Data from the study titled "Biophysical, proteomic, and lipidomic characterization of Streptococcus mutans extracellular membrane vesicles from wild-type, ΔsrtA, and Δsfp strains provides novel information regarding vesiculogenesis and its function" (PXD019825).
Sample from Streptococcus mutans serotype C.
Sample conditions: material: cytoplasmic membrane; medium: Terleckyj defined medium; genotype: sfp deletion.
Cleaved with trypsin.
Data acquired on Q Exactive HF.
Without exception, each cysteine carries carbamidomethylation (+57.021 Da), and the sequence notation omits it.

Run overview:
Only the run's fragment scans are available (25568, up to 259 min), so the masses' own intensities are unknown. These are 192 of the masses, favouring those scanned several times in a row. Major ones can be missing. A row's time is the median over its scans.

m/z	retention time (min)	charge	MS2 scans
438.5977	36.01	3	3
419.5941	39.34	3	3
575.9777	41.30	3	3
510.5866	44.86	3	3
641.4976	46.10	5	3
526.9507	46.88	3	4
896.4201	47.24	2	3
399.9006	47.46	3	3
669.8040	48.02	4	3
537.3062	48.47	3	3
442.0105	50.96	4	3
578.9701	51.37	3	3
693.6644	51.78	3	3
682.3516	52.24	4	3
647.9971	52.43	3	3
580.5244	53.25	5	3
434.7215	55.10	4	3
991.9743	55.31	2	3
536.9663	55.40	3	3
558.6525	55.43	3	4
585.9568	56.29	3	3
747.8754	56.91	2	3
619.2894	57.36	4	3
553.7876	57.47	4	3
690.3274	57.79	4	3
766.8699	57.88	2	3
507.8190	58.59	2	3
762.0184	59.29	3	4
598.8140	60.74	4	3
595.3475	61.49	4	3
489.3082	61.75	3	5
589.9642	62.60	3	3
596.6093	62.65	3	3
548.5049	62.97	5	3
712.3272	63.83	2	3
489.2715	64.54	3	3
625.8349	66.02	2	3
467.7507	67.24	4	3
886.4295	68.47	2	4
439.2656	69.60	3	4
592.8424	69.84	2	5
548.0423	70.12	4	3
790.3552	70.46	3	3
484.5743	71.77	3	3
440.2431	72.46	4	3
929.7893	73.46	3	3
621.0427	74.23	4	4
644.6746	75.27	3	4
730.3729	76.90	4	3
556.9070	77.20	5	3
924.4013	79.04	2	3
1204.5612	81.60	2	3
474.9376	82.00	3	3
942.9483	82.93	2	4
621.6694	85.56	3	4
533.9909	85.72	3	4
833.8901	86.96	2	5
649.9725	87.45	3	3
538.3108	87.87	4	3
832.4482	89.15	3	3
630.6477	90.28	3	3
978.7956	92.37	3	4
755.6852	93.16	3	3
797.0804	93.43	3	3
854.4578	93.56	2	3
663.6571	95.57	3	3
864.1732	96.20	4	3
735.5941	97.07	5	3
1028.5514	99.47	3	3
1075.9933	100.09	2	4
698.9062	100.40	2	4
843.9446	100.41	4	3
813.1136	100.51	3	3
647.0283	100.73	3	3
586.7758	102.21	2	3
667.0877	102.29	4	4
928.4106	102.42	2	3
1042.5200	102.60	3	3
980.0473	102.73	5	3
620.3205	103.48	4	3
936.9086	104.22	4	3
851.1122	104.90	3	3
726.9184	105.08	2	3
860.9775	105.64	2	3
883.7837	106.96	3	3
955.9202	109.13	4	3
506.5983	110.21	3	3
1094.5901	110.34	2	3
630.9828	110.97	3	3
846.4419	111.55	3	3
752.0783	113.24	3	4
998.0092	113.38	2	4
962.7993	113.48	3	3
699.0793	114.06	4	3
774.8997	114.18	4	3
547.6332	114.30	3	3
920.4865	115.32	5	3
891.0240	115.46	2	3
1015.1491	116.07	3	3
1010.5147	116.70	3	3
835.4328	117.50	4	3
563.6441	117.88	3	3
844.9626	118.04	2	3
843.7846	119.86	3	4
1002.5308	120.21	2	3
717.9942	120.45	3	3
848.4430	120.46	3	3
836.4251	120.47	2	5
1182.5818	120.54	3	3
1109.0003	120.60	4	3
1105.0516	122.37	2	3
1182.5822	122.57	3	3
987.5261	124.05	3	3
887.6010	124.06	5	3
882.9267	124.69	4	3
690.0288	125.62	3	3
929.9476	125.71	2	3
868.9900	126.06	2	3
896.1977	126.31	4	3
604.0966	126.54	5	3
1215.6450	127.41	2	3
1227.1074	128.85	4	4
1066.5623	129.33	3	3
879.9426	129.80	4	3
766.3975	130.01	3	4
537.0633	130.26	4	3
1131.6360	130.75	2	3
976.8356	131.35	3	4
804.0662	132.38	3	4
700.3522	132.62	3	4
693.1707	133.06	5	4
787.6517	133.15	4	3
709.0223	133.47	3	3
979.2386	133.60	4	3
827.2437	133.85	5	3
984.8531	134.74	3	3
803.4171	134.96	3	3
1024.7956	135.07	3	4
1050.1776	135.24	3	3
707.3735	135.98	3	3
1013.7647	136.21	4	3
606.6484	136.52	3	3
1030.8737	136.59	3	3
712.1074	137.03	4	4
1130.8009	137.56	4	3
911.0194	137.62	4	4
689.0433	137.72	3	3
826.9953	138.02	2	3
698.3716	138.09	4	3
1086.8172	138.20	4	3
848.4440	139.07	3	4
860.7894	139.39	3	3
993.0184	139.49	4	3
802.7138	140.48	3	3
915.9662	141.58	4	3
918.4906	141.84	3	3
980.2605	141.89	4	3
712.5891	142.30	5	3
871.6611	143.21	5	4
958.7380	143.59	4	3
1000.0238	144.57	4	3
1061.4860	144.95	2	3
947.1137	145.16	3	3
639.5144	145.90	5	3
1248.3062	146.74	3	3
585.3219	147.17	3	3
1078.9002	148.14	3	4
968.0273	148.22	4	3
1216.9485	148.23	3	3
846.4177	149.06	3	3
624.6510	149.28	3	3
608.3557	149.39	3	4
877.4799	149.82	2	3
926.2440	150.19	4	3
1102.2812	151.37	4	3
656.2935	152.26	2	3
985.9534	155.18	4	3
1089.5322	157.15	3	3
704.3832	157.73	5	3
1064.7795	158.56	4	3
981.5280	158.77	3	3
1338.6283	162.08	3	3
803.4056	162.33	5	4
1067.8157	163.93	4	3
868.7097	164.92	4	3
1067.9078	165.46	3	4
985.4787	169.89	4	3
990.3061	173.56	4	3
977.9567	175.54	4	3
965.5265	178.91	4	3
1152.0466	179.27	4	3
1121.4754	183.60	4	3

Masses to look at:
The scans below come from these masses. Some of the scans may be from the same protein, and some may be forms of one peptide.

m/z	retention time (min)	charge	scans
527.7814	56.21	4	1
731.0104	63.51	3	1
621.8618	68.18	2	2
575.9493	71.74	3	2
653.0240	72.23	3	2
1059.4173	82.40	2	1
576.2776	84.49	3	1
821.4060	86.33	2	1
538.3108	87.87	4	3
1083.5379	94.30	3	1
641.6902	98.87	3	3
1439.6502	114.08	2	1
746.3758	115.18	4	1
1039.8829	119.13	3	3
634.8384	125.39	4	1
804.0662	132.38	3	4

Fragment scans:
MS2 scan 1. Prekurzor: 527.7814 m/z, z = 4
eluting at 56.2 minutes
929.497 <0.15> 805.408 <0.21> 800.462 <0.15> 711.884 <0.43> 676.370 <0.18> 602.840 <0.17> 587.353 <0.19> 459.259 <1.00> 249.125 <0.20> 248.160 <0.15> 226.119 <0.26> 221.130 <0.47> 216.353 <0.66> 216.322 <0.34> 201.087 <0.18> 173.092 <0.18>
Interpreted peaks: y2 +TK 248.16; y4 +PN 459.26; y5 +K 587.35; y7 +NV 800.46; y8 +E 929.50; y10^2+ +FK 602.84; y11^2+ +F 676.37; y12^2+ +A 711.88; y3-NH3^2+ 173.09; y4-H2O^2+ 221.13; b2-H2O 226.12; int. EA 201.09
Suggested sequence: DKEALEAFFKENVKPNTK (very likely, 90%)

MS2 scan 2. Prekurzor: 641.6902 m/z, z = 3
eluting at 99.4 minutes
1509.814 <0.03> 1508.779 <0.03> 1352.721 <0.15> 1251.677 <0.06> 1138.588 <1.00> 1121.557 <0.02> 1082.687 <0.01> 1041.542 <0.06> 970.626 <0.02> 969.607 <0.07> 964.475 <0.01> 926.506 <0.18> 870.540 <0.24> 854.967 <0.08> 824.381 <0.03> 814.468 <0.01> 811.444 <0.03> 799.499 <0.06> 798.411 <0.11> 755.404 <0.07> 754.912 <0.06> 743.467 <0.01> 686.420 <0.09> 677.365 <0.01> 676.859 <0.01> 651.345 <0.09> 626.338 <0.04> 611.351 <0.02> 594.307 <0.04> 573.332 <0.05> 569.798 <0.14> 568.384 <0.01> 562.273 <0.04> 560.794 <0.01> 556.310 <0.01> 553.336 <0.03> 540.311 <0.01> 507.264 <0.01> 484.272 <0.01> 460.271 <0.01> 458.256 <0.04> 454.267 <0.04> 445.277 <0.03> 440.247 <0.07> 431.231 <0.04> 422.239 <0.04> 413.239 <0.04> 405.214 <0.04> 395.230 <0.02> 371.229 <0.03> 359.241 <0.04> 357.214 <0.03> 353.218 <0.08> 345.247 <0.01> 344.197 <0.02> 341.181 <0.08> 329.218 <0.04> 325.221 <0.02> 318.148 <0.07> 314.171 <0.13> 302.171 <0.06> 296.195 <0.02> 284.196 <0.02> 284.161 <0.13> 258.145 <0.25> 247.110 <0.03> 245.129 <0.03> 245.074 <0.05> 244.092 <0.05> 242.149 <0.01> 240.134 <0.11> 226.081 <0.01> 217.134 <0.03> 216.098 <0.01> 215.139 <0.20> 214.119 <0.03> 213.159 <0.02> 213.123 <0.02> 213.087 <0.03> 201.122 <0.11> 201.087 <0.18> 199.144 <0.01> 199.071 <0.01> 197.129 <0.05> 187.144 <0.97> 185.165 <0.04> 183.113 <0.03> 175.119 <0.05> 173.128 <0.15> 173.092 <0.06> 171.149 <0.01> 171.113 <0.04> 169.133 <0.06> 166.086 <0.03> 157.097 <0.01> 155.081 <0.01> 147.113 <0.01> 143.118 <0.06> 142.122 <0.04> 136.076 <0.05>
Interpreted peaks: y1 +R 175.12; y3 +LA 359.24; y5 +YE 651.35; y6 +F 798.41; y7 +K 926.51; y8 +D 1041.54; y9 +P 1138.59; y9^2+ 569.80; y10 +I 1251.68; y10^2+ 626.34; y11 +T 1352.72; y11^2+ 676.86; y13^2+ +GV 754.91; y14^2+ +L 811.44; y15^2+ +S 854.97; b2 +TL 215.14; b3 +S 302.17; y9-NH3 1121.56; y9-H2O^2+ 560.79; b2-H2O 197.13; b3-H2O 284.16; b5-H2O 454.27; b6-H2O 553.34; a2 187.14; int. LG-CO 143.12; int. GV 157.10; int. LG 171.11; int. LS-CO 173.13; int. LS-H2O 183.11; int. LS 201.12; int. PD 213.09; int. SLG-H2O 240.13; int. SLG 258.15; int. ELA 314.17; int. PDK 341.18; int. SLGV 357.21; int. LSLG 371.23; imm(Y) 136.08; y11^2+ isotope 677.37
Suggested sequence: TLSLGVTIPDKFYELAR (near certain, 99%)

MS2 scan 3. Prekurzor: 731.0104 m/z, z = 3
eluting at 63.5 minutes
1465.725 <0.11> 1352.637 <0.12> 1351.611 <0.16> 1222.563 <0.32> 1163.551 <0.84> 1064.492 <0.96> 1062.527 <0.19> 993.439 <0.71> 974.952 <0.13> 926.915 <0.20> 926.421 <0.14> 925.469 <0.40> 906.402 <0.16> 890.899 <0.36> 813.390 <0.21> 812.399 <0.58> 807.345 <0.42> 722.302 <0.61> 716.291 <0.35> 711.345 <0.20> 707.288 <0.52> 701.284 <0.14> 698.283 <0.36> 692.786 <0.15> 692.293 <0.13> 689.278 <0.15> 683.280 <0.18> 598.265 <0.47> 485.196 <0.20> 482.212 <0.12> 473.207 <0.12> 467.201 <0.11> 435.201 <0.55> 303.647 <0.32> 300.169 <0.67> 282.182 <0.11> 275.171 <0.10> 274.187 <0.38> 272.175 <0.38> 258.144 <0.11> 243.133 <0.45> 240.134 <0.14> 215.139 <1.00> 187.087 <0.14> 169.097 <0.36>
Interpreted peaks: y2 +QK 275.17; y3 +C 435.20; y4 +Y 598.27; y5 +L 711.35; y6 +T 812.40; y7 +L 925.47; y8 +H 1062.53; y9 +C 1222.56; y10 +E 1351.61; y14^2+ 890.90; y15^2+ +A 926.42; y16^2+ +P 974.95; b2 +IE 243.13; y2-NH3 258.14; a2 215.14; int. PASND 485.20; y15^2+ isotope 926.92
Suggested sequence: IEPASNDLECHLTLYCQK (near certain, 99%)

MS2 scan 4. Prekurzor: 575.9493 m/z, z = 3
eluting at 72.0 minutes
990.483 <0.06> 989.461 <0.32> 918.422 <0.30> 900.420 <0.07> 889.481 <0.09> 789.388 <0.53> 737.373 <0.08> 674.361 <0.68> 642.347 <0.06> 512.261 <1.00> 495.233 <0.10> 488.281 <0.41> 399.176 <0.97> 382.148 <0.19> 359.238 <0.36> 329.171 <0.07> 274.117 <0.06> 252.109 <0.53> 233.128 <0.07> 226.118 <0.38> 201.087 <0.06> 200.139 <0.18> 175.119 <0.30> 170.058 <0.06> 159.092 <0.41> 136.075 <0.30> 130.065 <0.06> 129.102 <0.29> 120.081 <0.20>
Interpreted peaks: y1 +R 175.12; y3 +AL 359.24; y4 +E 488.28; y5 +W 674.36; y6 +D 789.39; y7 +E 918.42; y8 +A 989.46; y8^2+ 495.23; b2 +NH 252.11; b3 +F 399.18; b4 +I 512.26; b6 +PQ 737.37; y5-NH3^2+ 329.17; y7-H2O 900.42; b3-NH3 382.15; int. AE 201.09; int. PQ 226.12; imm(F) 120.08; imm(W) 159.09
Suggested sequence: NHFIPQAEDWEALR (near certain, 99%)

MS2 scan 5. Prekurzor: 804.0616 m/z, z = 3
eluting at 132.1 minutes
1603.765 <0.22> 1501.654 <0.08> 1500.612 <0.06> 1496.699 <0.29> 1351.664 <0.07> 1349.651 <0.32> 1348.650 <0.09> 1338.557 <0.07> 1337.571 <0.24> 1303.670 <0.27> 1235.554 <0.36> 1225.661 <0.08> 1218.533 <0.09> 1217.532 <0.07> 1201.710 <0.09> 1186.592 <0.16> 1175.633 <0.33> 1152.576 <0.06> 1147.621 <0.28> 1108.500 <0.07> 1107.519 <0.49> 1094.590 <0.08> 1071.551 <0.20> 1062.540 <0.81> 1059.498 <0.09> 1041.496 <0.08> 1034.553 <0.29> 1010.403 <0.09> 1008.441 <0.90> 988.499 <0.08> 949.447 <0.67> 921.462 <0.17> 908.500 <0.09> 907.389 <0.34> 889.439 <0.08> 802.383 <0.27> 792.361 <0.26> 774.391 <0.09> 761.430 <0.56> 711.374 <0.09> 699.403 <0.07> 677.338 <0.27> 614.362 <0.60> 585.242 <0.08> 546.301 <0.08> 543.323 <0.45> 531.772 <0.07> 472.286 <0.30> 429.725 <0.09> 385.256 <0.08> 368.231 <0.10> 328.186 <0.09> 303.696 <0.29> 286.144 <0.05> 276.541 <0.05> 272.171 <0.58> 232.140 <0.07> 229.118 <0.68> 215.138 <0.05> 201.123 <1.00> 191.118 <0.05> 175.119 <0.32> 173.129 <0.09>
Interpreted peaks: y1 +R 175.12; y2 +G 232.14; y5 +NSI 546.30; y6 +M 677.34; y7 +D 792.36; y8 +D 907.39; y9 +T 1008.44; y10 +V 1107.52; y11 +Q 1235.55; y12 +I 1348.65; b7 802.38; b8 +F 949.45; b9 +L 1062.54; b9^2+ 531.77; b10 +I 1175.63; b11 +Q 1303.67; y11-NH3 1218.53; a7 774.39; a8 921.46; a10 1147.62
Suggested sequence: RGELVSCFLIQVTDDMNSIGR (very likely, 90%)

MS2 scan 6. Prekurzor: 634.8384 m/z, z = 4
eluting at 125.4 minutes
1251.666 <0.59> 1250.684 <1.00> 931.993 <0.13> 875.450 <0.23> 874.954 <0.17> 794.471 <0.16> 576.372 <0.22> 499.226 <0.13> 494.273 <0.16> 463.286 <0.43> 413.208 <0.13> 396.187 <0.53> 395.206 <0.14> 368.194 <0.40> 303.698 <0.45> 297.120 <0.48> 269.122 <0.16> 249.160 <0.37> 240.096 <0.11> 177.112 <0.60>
Interpreted peaks: y4 463.29; y5 +L 576.37; y7 +AF 794.47; y11 1250.68; y15^2+ 874.95; b5 413.21; b3-NH3 240.10; b4-NH3 297.12; b5-H2O 395.21; b5-NH3 396.19; b6-H2O 494.27; int. DVFH 499.23; y15^2+ isotope 875.45
Suggested sequence: QGAGVVYLDVFHPDIMAFLSTKK (very likely, 90%)

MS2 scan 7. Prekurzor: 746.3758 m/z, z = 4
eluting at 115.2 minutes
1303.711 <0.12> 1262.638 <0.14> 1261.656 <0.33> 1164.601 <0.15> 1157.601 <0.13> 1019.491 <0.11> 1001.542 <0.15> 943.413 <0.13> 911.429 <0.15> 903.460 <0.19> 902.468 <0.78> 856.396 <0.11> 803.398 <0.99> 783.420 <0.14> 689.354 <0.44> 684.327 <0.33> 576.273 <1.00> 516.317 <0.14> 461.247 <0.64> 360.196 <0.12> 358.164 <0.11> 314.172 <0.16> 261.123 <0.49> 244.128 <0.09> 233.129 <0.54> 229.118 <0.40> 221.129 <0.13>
Interpreted peaks: y3 +ANR 360.20; y4 +T 461.25; y5 +D 576.27; y6 +I 689.35; y7 +N 803.40; y8 +V 902.47; y9 +V 1001.54; y10 +Y 1164.60; y11 +P 1261.66; y22^2+ 1262.64; b2 +DL 229.12; b3 +E 358.16; b10 1157.60; int. YP-CO 233.13; int. YP 261.12
Suggested sequence: DLETEISKLQQESGYPYVVNIDTANR (near certain, 99%)

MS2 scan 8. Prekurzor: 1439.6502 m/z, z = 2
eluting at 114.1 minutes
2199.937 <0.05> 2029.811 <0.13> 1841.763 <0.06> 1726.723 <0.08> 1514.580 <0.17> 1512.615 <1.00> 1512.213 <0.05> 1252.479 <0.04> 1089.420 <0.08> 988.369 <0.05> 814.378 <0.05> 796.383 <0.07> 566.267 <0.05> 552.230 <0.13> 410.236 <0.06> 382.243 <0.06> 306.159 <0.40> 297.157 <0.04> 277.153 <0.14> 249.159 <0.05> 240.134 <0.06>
Interpreted peaks: y2 +MR 306.16; y4 +MD 552.23; y8 988.37; y9 +T 1089.42; y10 +Y 1252.48; y12 +PY 1512.62; y14 +TI 1726.72; y15 +D 1841.76; y17 +ST 2029.81; y19 +GL 2199.94; b2 +IY 277.15; a2 249.16; int. PAA 240.13; int. PAAGL 410.24
Suggested sequence: IYYPAAGLSTDTIPYYTSAYDMDMR (very likely, 90%)

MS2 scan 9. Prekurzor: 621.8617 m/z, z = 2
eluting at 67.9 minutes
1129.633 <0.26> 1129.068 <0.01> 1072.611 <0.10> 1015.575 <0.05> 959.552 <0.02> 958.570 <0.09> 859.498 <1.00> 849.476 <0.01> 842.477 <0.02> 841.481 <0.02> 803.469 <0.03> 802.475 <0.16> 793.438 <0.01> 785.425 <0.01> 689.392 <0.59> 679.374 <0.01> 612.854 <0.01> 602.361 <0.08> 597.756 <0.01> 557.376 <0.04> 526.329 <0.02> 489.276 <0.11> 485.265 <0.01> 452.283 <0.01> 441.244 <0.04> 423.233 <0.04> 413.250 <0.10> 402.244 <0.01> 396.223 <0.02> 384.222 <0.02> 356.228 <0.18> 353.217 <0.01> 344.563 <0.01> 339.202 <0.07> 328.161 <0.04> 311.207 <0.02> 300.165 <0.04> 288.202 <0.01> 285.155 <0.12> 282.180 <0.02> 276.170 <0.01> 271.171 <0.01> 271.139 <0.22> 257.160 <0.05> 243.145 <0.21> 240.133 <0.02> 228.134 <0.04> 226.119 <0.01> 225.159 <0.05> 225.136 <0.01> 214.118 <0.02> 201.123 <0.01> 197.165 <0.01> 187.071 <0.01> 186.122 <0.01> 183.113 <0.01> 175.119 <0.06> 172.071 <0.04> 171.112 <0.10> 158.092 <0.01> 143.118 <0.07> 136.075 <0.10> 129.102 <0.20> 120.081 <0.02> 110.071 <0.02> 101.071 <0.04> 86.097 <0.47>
Interpreted peaks: y1 +R 175.12; y2 +L 288.20; y3 +N 402.24; y4 +S 489.28; y5 +L 602.36; y6 +S 689.39; y7 +I 802.48; y8 +G 859.50; y9 +V 958.57; y11 +GG 1072.61; y12 +G 1129.63; b2 +IG 171.11; b3 +G 228.13; b4 +G 285.16; b5 +V 384.22; b6 +G 441.24; b10 841.48; y1-NH3 158.09; y8-NH3 842.48; b6-H2O 423.23; a2 143.12; a4 257.16; a5 356.23; a6 413.25; precursor-H2O^2+ 612.85; int. GGG 172.07; int. IS-H2O 183.11; int. IS 201.12; int. GGV 214.12; int. GGGV 271.14; imm(L/I) 86.10
Suggested sequence: IGGGVGISLSNLR (near certain, 99%)

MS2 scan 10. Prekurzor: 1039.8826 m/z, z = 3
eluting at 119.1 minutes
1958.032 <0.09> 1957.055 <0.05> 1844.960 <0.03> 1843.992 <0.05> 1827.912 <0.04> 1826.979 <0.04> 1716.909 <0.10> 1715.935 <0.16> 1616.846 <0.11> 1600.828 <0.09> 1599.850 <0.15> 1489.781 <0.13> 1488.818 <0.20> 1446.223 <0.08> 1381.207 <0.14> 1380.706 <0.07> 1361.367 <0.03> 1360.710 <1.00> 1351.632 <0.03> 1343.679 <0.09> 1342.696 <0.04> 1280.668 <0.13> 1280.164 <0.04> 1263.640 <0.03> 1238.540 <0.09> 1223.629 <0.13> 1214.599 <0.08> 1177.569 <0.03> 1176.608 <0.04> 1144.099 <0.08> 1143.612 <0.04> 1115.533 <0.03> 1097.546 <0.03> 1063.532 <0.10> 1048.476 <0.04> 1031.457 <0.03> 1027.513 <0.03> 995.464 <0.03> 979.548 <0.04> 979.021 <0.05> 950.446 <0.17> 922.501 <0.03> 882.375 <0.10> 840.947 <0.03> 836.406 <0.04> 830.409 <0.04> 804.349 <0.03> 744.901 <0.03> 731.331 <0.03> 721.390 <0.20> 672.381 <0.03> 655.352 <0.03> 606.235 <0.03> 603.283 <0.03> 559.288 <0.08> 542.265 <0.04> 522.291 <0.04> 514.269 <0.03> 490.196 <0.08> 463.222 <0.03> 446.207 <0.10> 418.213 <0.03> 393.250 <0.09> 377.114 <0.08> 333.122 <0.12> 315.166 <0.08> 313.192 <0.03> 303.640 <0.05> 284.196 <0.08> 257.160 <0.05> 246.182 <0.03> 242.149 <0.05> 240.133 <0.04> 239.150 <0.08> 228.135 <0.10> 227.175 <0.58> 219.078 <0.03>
Interpreted peaks: y2 +VK 246.18; y3 +F 393.25; y4 +E 522.29; y6 +AQ 721.39; y7 +D 836.41; y8 +N 950.45; y9 +I 1063.53; y10 +L 1176.61; y11 +S 1263.64; y12 +P 1360.71; y13 +K 1488.82; y13^2+ 744.90; y14 +Q 1616.85; y15 +V 1715.94; y16 +Q 1843.99; y16^2+ 922.50; y17 +L 1957.06; y17^2+ 979.02; y20^2+ +SEI 1143.61; y21^2+ +C 1223.63; y22^2+ +L 1280.16; y24^2+ +SN 1380.71; y25^2+ +M 1446.22; b2 +II 227.18; b5 +MSN 559.29; b6 +L 672.38; b9 +CSE 1048.48; y12-H2O 1342.70; y12-NH3 1343.68; y14-NH3 1599.85; y16-NH3 1826.98; b5-NH3 542.27; b6-NH3 655.35; b9-NH3 1031.46; int. MS 219.08; int. NL 228.14; int. LQ 242.15; int. QK 257.16; int. SNL 315.17; int. MSN 333.12; int. IMSN 446.21; int. LCSE 490.20; y24^2+ isotope 1381.21
Suggested sequence: IIMSNLCSEILQVQKPSLINDAQEFVK (near certain, 99%)
Likely also present: LGIIDDDGIDHVFTGAELNELSDEEFQK (3+, m/z 1040.49): b3 284.20; y7 882.38; y8 995.46; y10 1238.54; y11 1351.63

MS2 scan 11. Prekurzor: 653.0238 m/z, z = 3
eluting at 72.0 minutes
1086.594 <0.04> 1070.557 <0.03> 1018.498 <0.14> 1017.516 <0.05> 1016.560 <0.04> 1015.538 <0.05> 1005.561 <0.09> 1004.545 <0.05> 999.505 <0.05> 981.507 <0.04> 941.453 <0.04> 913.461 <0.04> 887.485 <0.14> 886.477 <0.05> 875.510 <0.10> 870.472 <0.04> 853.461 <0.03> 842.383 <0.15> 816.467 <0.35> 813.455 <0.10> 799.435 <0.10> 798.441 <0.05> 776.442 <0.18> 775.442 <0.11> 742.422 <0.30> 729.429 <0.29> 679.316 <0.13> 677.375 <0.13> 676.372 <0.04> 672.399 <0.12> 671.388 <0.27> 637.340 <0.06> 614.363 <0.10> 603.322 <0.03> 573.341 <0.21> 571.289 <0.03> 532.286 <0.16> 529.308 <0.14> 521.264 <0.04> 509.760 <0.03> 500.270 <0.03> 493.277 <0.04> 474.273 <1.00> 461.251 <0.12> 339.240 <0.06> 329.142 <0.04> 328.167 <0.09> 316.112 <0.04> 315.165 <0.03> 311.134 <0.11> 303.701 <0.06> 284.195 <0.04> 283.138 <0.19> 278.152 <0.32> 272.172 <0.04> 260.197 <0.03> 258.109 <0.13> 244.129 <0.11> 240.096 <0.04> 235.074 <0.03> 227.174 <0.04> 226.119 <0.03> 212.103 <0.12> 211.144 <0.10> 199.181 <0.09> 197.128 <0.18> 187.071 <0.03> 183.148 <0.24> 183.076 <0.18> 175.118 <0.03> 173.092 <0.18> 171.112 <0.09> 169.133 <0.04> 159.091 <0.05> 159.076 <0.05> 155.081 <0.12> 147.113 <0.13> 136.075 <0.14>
Interpreted peaks: y1 +K 147.11; y2 +M 278.15; y4 +PV 474.27; y5 +V 573.34; y6 +V 672.40; y7 +G 729.43; y8 +S 816.47; y12 1086.59; b3 +EAG 258.11; b4 +A 329.14; b11^2+ 500.27; b12 +A 1070.56; y8-H2O 798.44; y8-NH3 799.44; y9-NH3 870.47; y14-NH3^2+ 637.34; b2-H2O 183.08; b3-H2O 240.10; b4-H2O 311.13; b6-H2O 521.26; b9-H2O 853.46; b11-H2O 981.51; a2 173.09; int. AS 159.08; int. VP-CO 169.13; int. PI-CO 183.15; int. VP 197.13; int. PI 211.14; int. GAP 226.12; int. SGV 244.13; int. ASGV 315.17; int. PVM 328.17; int. PIK 339.24; int. PIKGFA 614.36
Suggested sequence: EAGAPIKGFAGAASGVVPVMK (near certain, 99%)

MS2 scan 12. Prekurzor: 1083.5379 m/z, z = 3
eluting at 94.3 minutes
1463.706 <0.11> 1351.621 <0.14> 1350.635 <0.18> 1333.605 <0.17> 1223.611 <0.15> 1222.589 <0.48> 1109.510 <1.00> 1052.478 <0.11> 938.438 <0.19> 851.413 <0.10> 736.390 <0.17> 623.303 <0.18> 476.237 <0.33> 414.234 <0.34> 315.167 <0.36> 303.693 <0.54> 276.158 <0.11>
Interpreted peaks: y2 +EK 276.16; y4 +AE 476.24; y5 +F 623.30; y6 +L 736.39; y7 +D 851.41; y8 +S 938.44; y9 +N 1052.48; y10 +G 1109.51; y11 +I 1222.59; y12 +Q 1350.64; b3 +TVN 315.17; b4 +V 414.23; y12-NH3 1333.61
Suggested sequence: TVNVQGGGSGTGLSQVQSGAIQIGNSDLFAEEK (very likely, 90%)

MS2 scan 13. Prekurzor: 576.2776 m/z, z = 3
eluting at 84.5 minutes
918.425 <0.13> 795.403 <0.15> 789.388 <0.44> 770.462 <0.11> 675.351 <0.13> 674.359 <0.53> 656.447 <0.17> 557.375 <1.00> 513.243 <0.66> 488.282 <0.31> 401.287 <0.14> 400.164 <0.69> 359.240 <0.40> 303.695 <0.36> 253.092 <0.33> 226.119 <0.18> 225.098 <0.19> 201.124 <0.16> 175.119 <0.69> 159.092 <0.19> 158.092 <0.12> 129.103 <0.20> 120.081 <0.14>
Relative to scan 4, this peptide measures about 0.98 Da heavier. Shared peaks include that scan's y1, y3, y4, y5, y6 and y7. Moved by the same mass: that scan's b2 to 253.09, b3 to 400.16, b4 to 513.24.
Interpreted peaks: y1 +R 175.12; y3 +AL 359.24; y4 +E 488.28; y5 +W 674.36; y6 +D 789.39; y7 +E 918.43; b2 +N(deam)H 253.09; b3 +F 400.16; b4 +I 513.24; y1-NH3 158.09; a2 225.10; int. PQ 226.12; imm(F) 120.08; imm(W) 159.09
Suggested sequence: N(deam)HFIPQAEDWEALR (near certain, 98%)

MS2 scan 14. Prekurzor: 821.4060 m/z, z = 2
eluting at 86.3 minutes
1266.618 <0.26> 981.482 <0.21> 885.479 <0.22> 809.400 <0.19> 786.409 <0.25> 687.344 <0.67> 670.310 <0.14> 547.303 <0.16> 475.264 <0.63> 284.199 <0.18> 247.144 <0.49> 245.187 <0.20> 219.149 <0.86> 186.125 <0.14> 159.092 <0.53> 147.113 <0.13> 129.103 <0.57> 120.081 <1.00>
Interpreted peaks: y1 +K 147.11; y5 547.30; y7 +FD 809.40; y9 +TA 981.48; y12 +GDL 1266.62; b2 +VF 247.14; y1-H2O 129.10; a2 219.15; imm(F) 120.08
Suggested sequence: VFEGDLTAFDGETLK (very likely, 90%)
Likely also present: GAVKVEADANGWETFVVPDSVGGR (3+, m/z 820.74): y5 475.26; y7 687.34; y8 786.41; y9 885.48

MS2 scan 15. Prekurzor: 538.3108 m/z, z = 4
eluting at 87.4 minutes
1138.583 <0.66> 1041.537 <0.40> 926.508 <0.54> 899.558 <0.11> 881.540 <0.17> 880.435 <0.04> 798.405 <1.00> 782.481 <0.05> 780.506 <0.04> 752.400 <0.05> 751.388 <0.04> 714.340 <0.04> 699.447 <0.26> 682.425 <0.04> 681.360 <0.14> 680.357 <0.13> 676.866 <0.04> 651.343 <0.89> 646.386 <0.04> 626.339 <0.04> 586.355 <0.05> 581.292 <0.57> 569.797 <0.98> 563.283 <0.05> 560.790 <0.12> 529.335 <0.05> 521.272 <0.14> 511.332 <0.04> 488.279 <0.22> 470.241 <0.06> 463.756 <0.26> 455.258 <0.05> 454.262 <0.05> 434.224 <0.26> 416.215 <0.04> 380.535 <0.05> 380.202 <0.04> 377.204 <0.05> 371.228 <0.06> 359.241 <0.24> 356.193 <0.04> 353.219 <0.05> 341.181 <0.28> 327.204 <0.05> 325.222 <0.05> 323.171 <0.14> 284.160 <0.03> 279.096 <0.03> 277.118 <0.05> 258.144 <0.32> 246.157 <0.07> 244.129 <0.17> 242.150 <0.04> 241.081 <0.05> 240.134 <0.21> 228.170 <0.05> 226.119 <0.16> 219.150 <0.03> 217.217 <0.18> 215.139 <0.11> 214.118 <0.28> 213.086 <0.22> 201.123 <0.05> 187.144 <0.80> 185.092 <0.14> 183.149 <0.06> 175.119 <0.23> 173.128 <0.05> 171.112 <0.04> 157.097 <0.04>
Against scan 2, the neutral mass is about 227.17 Da heavier. Shared peaks include scan 2's y5, y6, y7, y8, y9, y9^2+, y10^2+ and y11^2+. Shifted by that mass: that scan's b3 to 529.34 (b5 here).
Interpreted peaks: y1 +R 175.12; y2 +A 246.16; y3 +L 359.24; y4 +E 488.28; y5 +Y 651.34; y6 +F 798.41; y7 +K 926.51; y7^2+ 463.76; y8 +D 1041.54; y8^2+ 521.27; y9 +P 1138.58; y9^2+ 569.80; y9^3+ 380.20; y10^2+ +I 626.34; y11^2+ +T 676.87; b2 +VK 228.17; b5 +TLS 529.34; b7 +LG 699.45; b9 +VT 899.56; y9-H2O^2+ 560.79; b5-H2O 511.33; b7-NH3 682.43; b8-H2O 780.51; b9-H2O 881.54; int. GV 157.10; int. LG 171.11; int. LS-CO 173.13; int. PD-CO 185.09; int. TL-CO 187.14; int. LS 201.12; int. PD 213.09; int. TL 215.14; int. SLG-H2O 240.13; int. DK 244.13; int. SLG 258.14; int. PDK 341.18; int. LSLG 371.23; int. IPDK 454.26; y9^3+ isotope 380.54
Suggested sequence: VKTLSLGVTIPDKFYELAR (near certain, 99%)
Likely also present: VNLQFEEAVFGTEK (3+, m/z 537.61): b2 214.12; b3 327.20; y3 377.20; y4 434.22; b4 455.26; y5 581.29; y6 680.36; y8 880.44

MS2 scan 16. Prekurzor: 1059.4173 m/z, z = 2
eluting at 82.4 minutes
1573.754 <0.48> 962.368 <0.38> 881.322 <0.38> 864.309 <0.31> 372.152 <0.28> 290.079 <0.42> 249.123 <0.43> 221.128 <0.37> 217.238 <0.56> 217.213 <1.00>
Interpreted peaks: b2 +TF 249.12; b8 881.32; b9-H2O 962.37; a2 221.13; int. GANE 372.15
Suggested sequence: TFTDDGDEVGANECESCVI (toss-up, 60%); something unlisted (toss-up, 40%)

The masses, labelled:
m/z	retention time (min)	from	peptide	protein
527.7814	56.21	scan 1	DKEALEAFFKENVKPNTK	Ribonucleoside-diphosphate reductase (Q8DV42)
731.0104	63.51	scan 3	IEPASNDLECHLTLYCQK	Tellurite resistance protein (Q8DSW3)
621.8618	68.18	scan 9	IGGGVGISLSNLR	Ribonucleoside-diphosphate reductase (Q8DV42)
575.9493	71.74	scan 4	NHFIPQAEDWEALR	Ribonucleoside-diphosphate reductase (Q8DV42)
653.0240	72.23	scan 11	EAGAPIKGFAGAASGVVPVMK	Ribonucleoside-diphosphate reductase (Q8DV42)
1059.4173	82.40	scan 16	TFTDDGDEVGANECESCVI (uncertain)	Ribonucleoside-diphosphate reductase (Q8DV42), if the peptide is right
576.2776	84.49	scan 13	N(deam)HFIPQAEDWEALR	Ribonucleoside-diphosphate reductase (Q8DV42)
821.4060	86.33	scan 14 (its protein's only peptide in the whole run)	VFEGDLTAFDGETLK	rimP (rests on one peptide)
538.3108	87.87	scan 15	VKTLSLGVTIPDKFYELAR	Ribonucleoside-diphosphate reductase (Q8DV42)
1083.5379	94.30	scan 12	TVNVQGGGSGTGLSQVQSGAIQIGNSDLFAEEK	Phosphate-binding protein (A0AAX1K3K2)
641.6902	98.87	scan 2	TLSLGVTIPDKFYELAR	Ribonucleoside-diphosphate reductase (Q8DV42)
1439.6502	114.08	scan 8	IYYPAAGLSTDTIPYYTSAYDMDMR	Ribonucleoside-diphosphate reductase (Q8DV42)
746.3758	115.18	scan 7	DLETEISKLQQESGYPYVVNIDTANR	Ribonucleoside-diphosphate reductase (Q8DV42)
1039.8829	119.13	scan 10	IIMSNLCSEILQVQKPSLINDAQEFVK	Ribonucleoside-diphosphate reductase (Q8DV42)
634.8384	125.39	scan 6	QGAGVVYLDVFHPDIMAFLSTKK	Ribonucleoside-diphosphate reductase (Q8DV42)
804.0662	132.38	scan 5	RGELVSCFLIQVTDDMNSIGR	Ribonucleoside-diphosphate reductase (Q8DV42)

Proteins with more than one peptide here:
- Scans 1, 2, 4, 5, 6, 7, 8, 9, 10, 11, 13 and 15: 11 peptides of Ribonucleoside-diphosphate reductase (SMU_668c, Q8DV42). These scans cover residues 31-48, 166-186, 197-230, 246-268, 277-295, 343-368, 376-402, 549-562 and 612-636 of its 719 residues. Scan 16 may belong here too.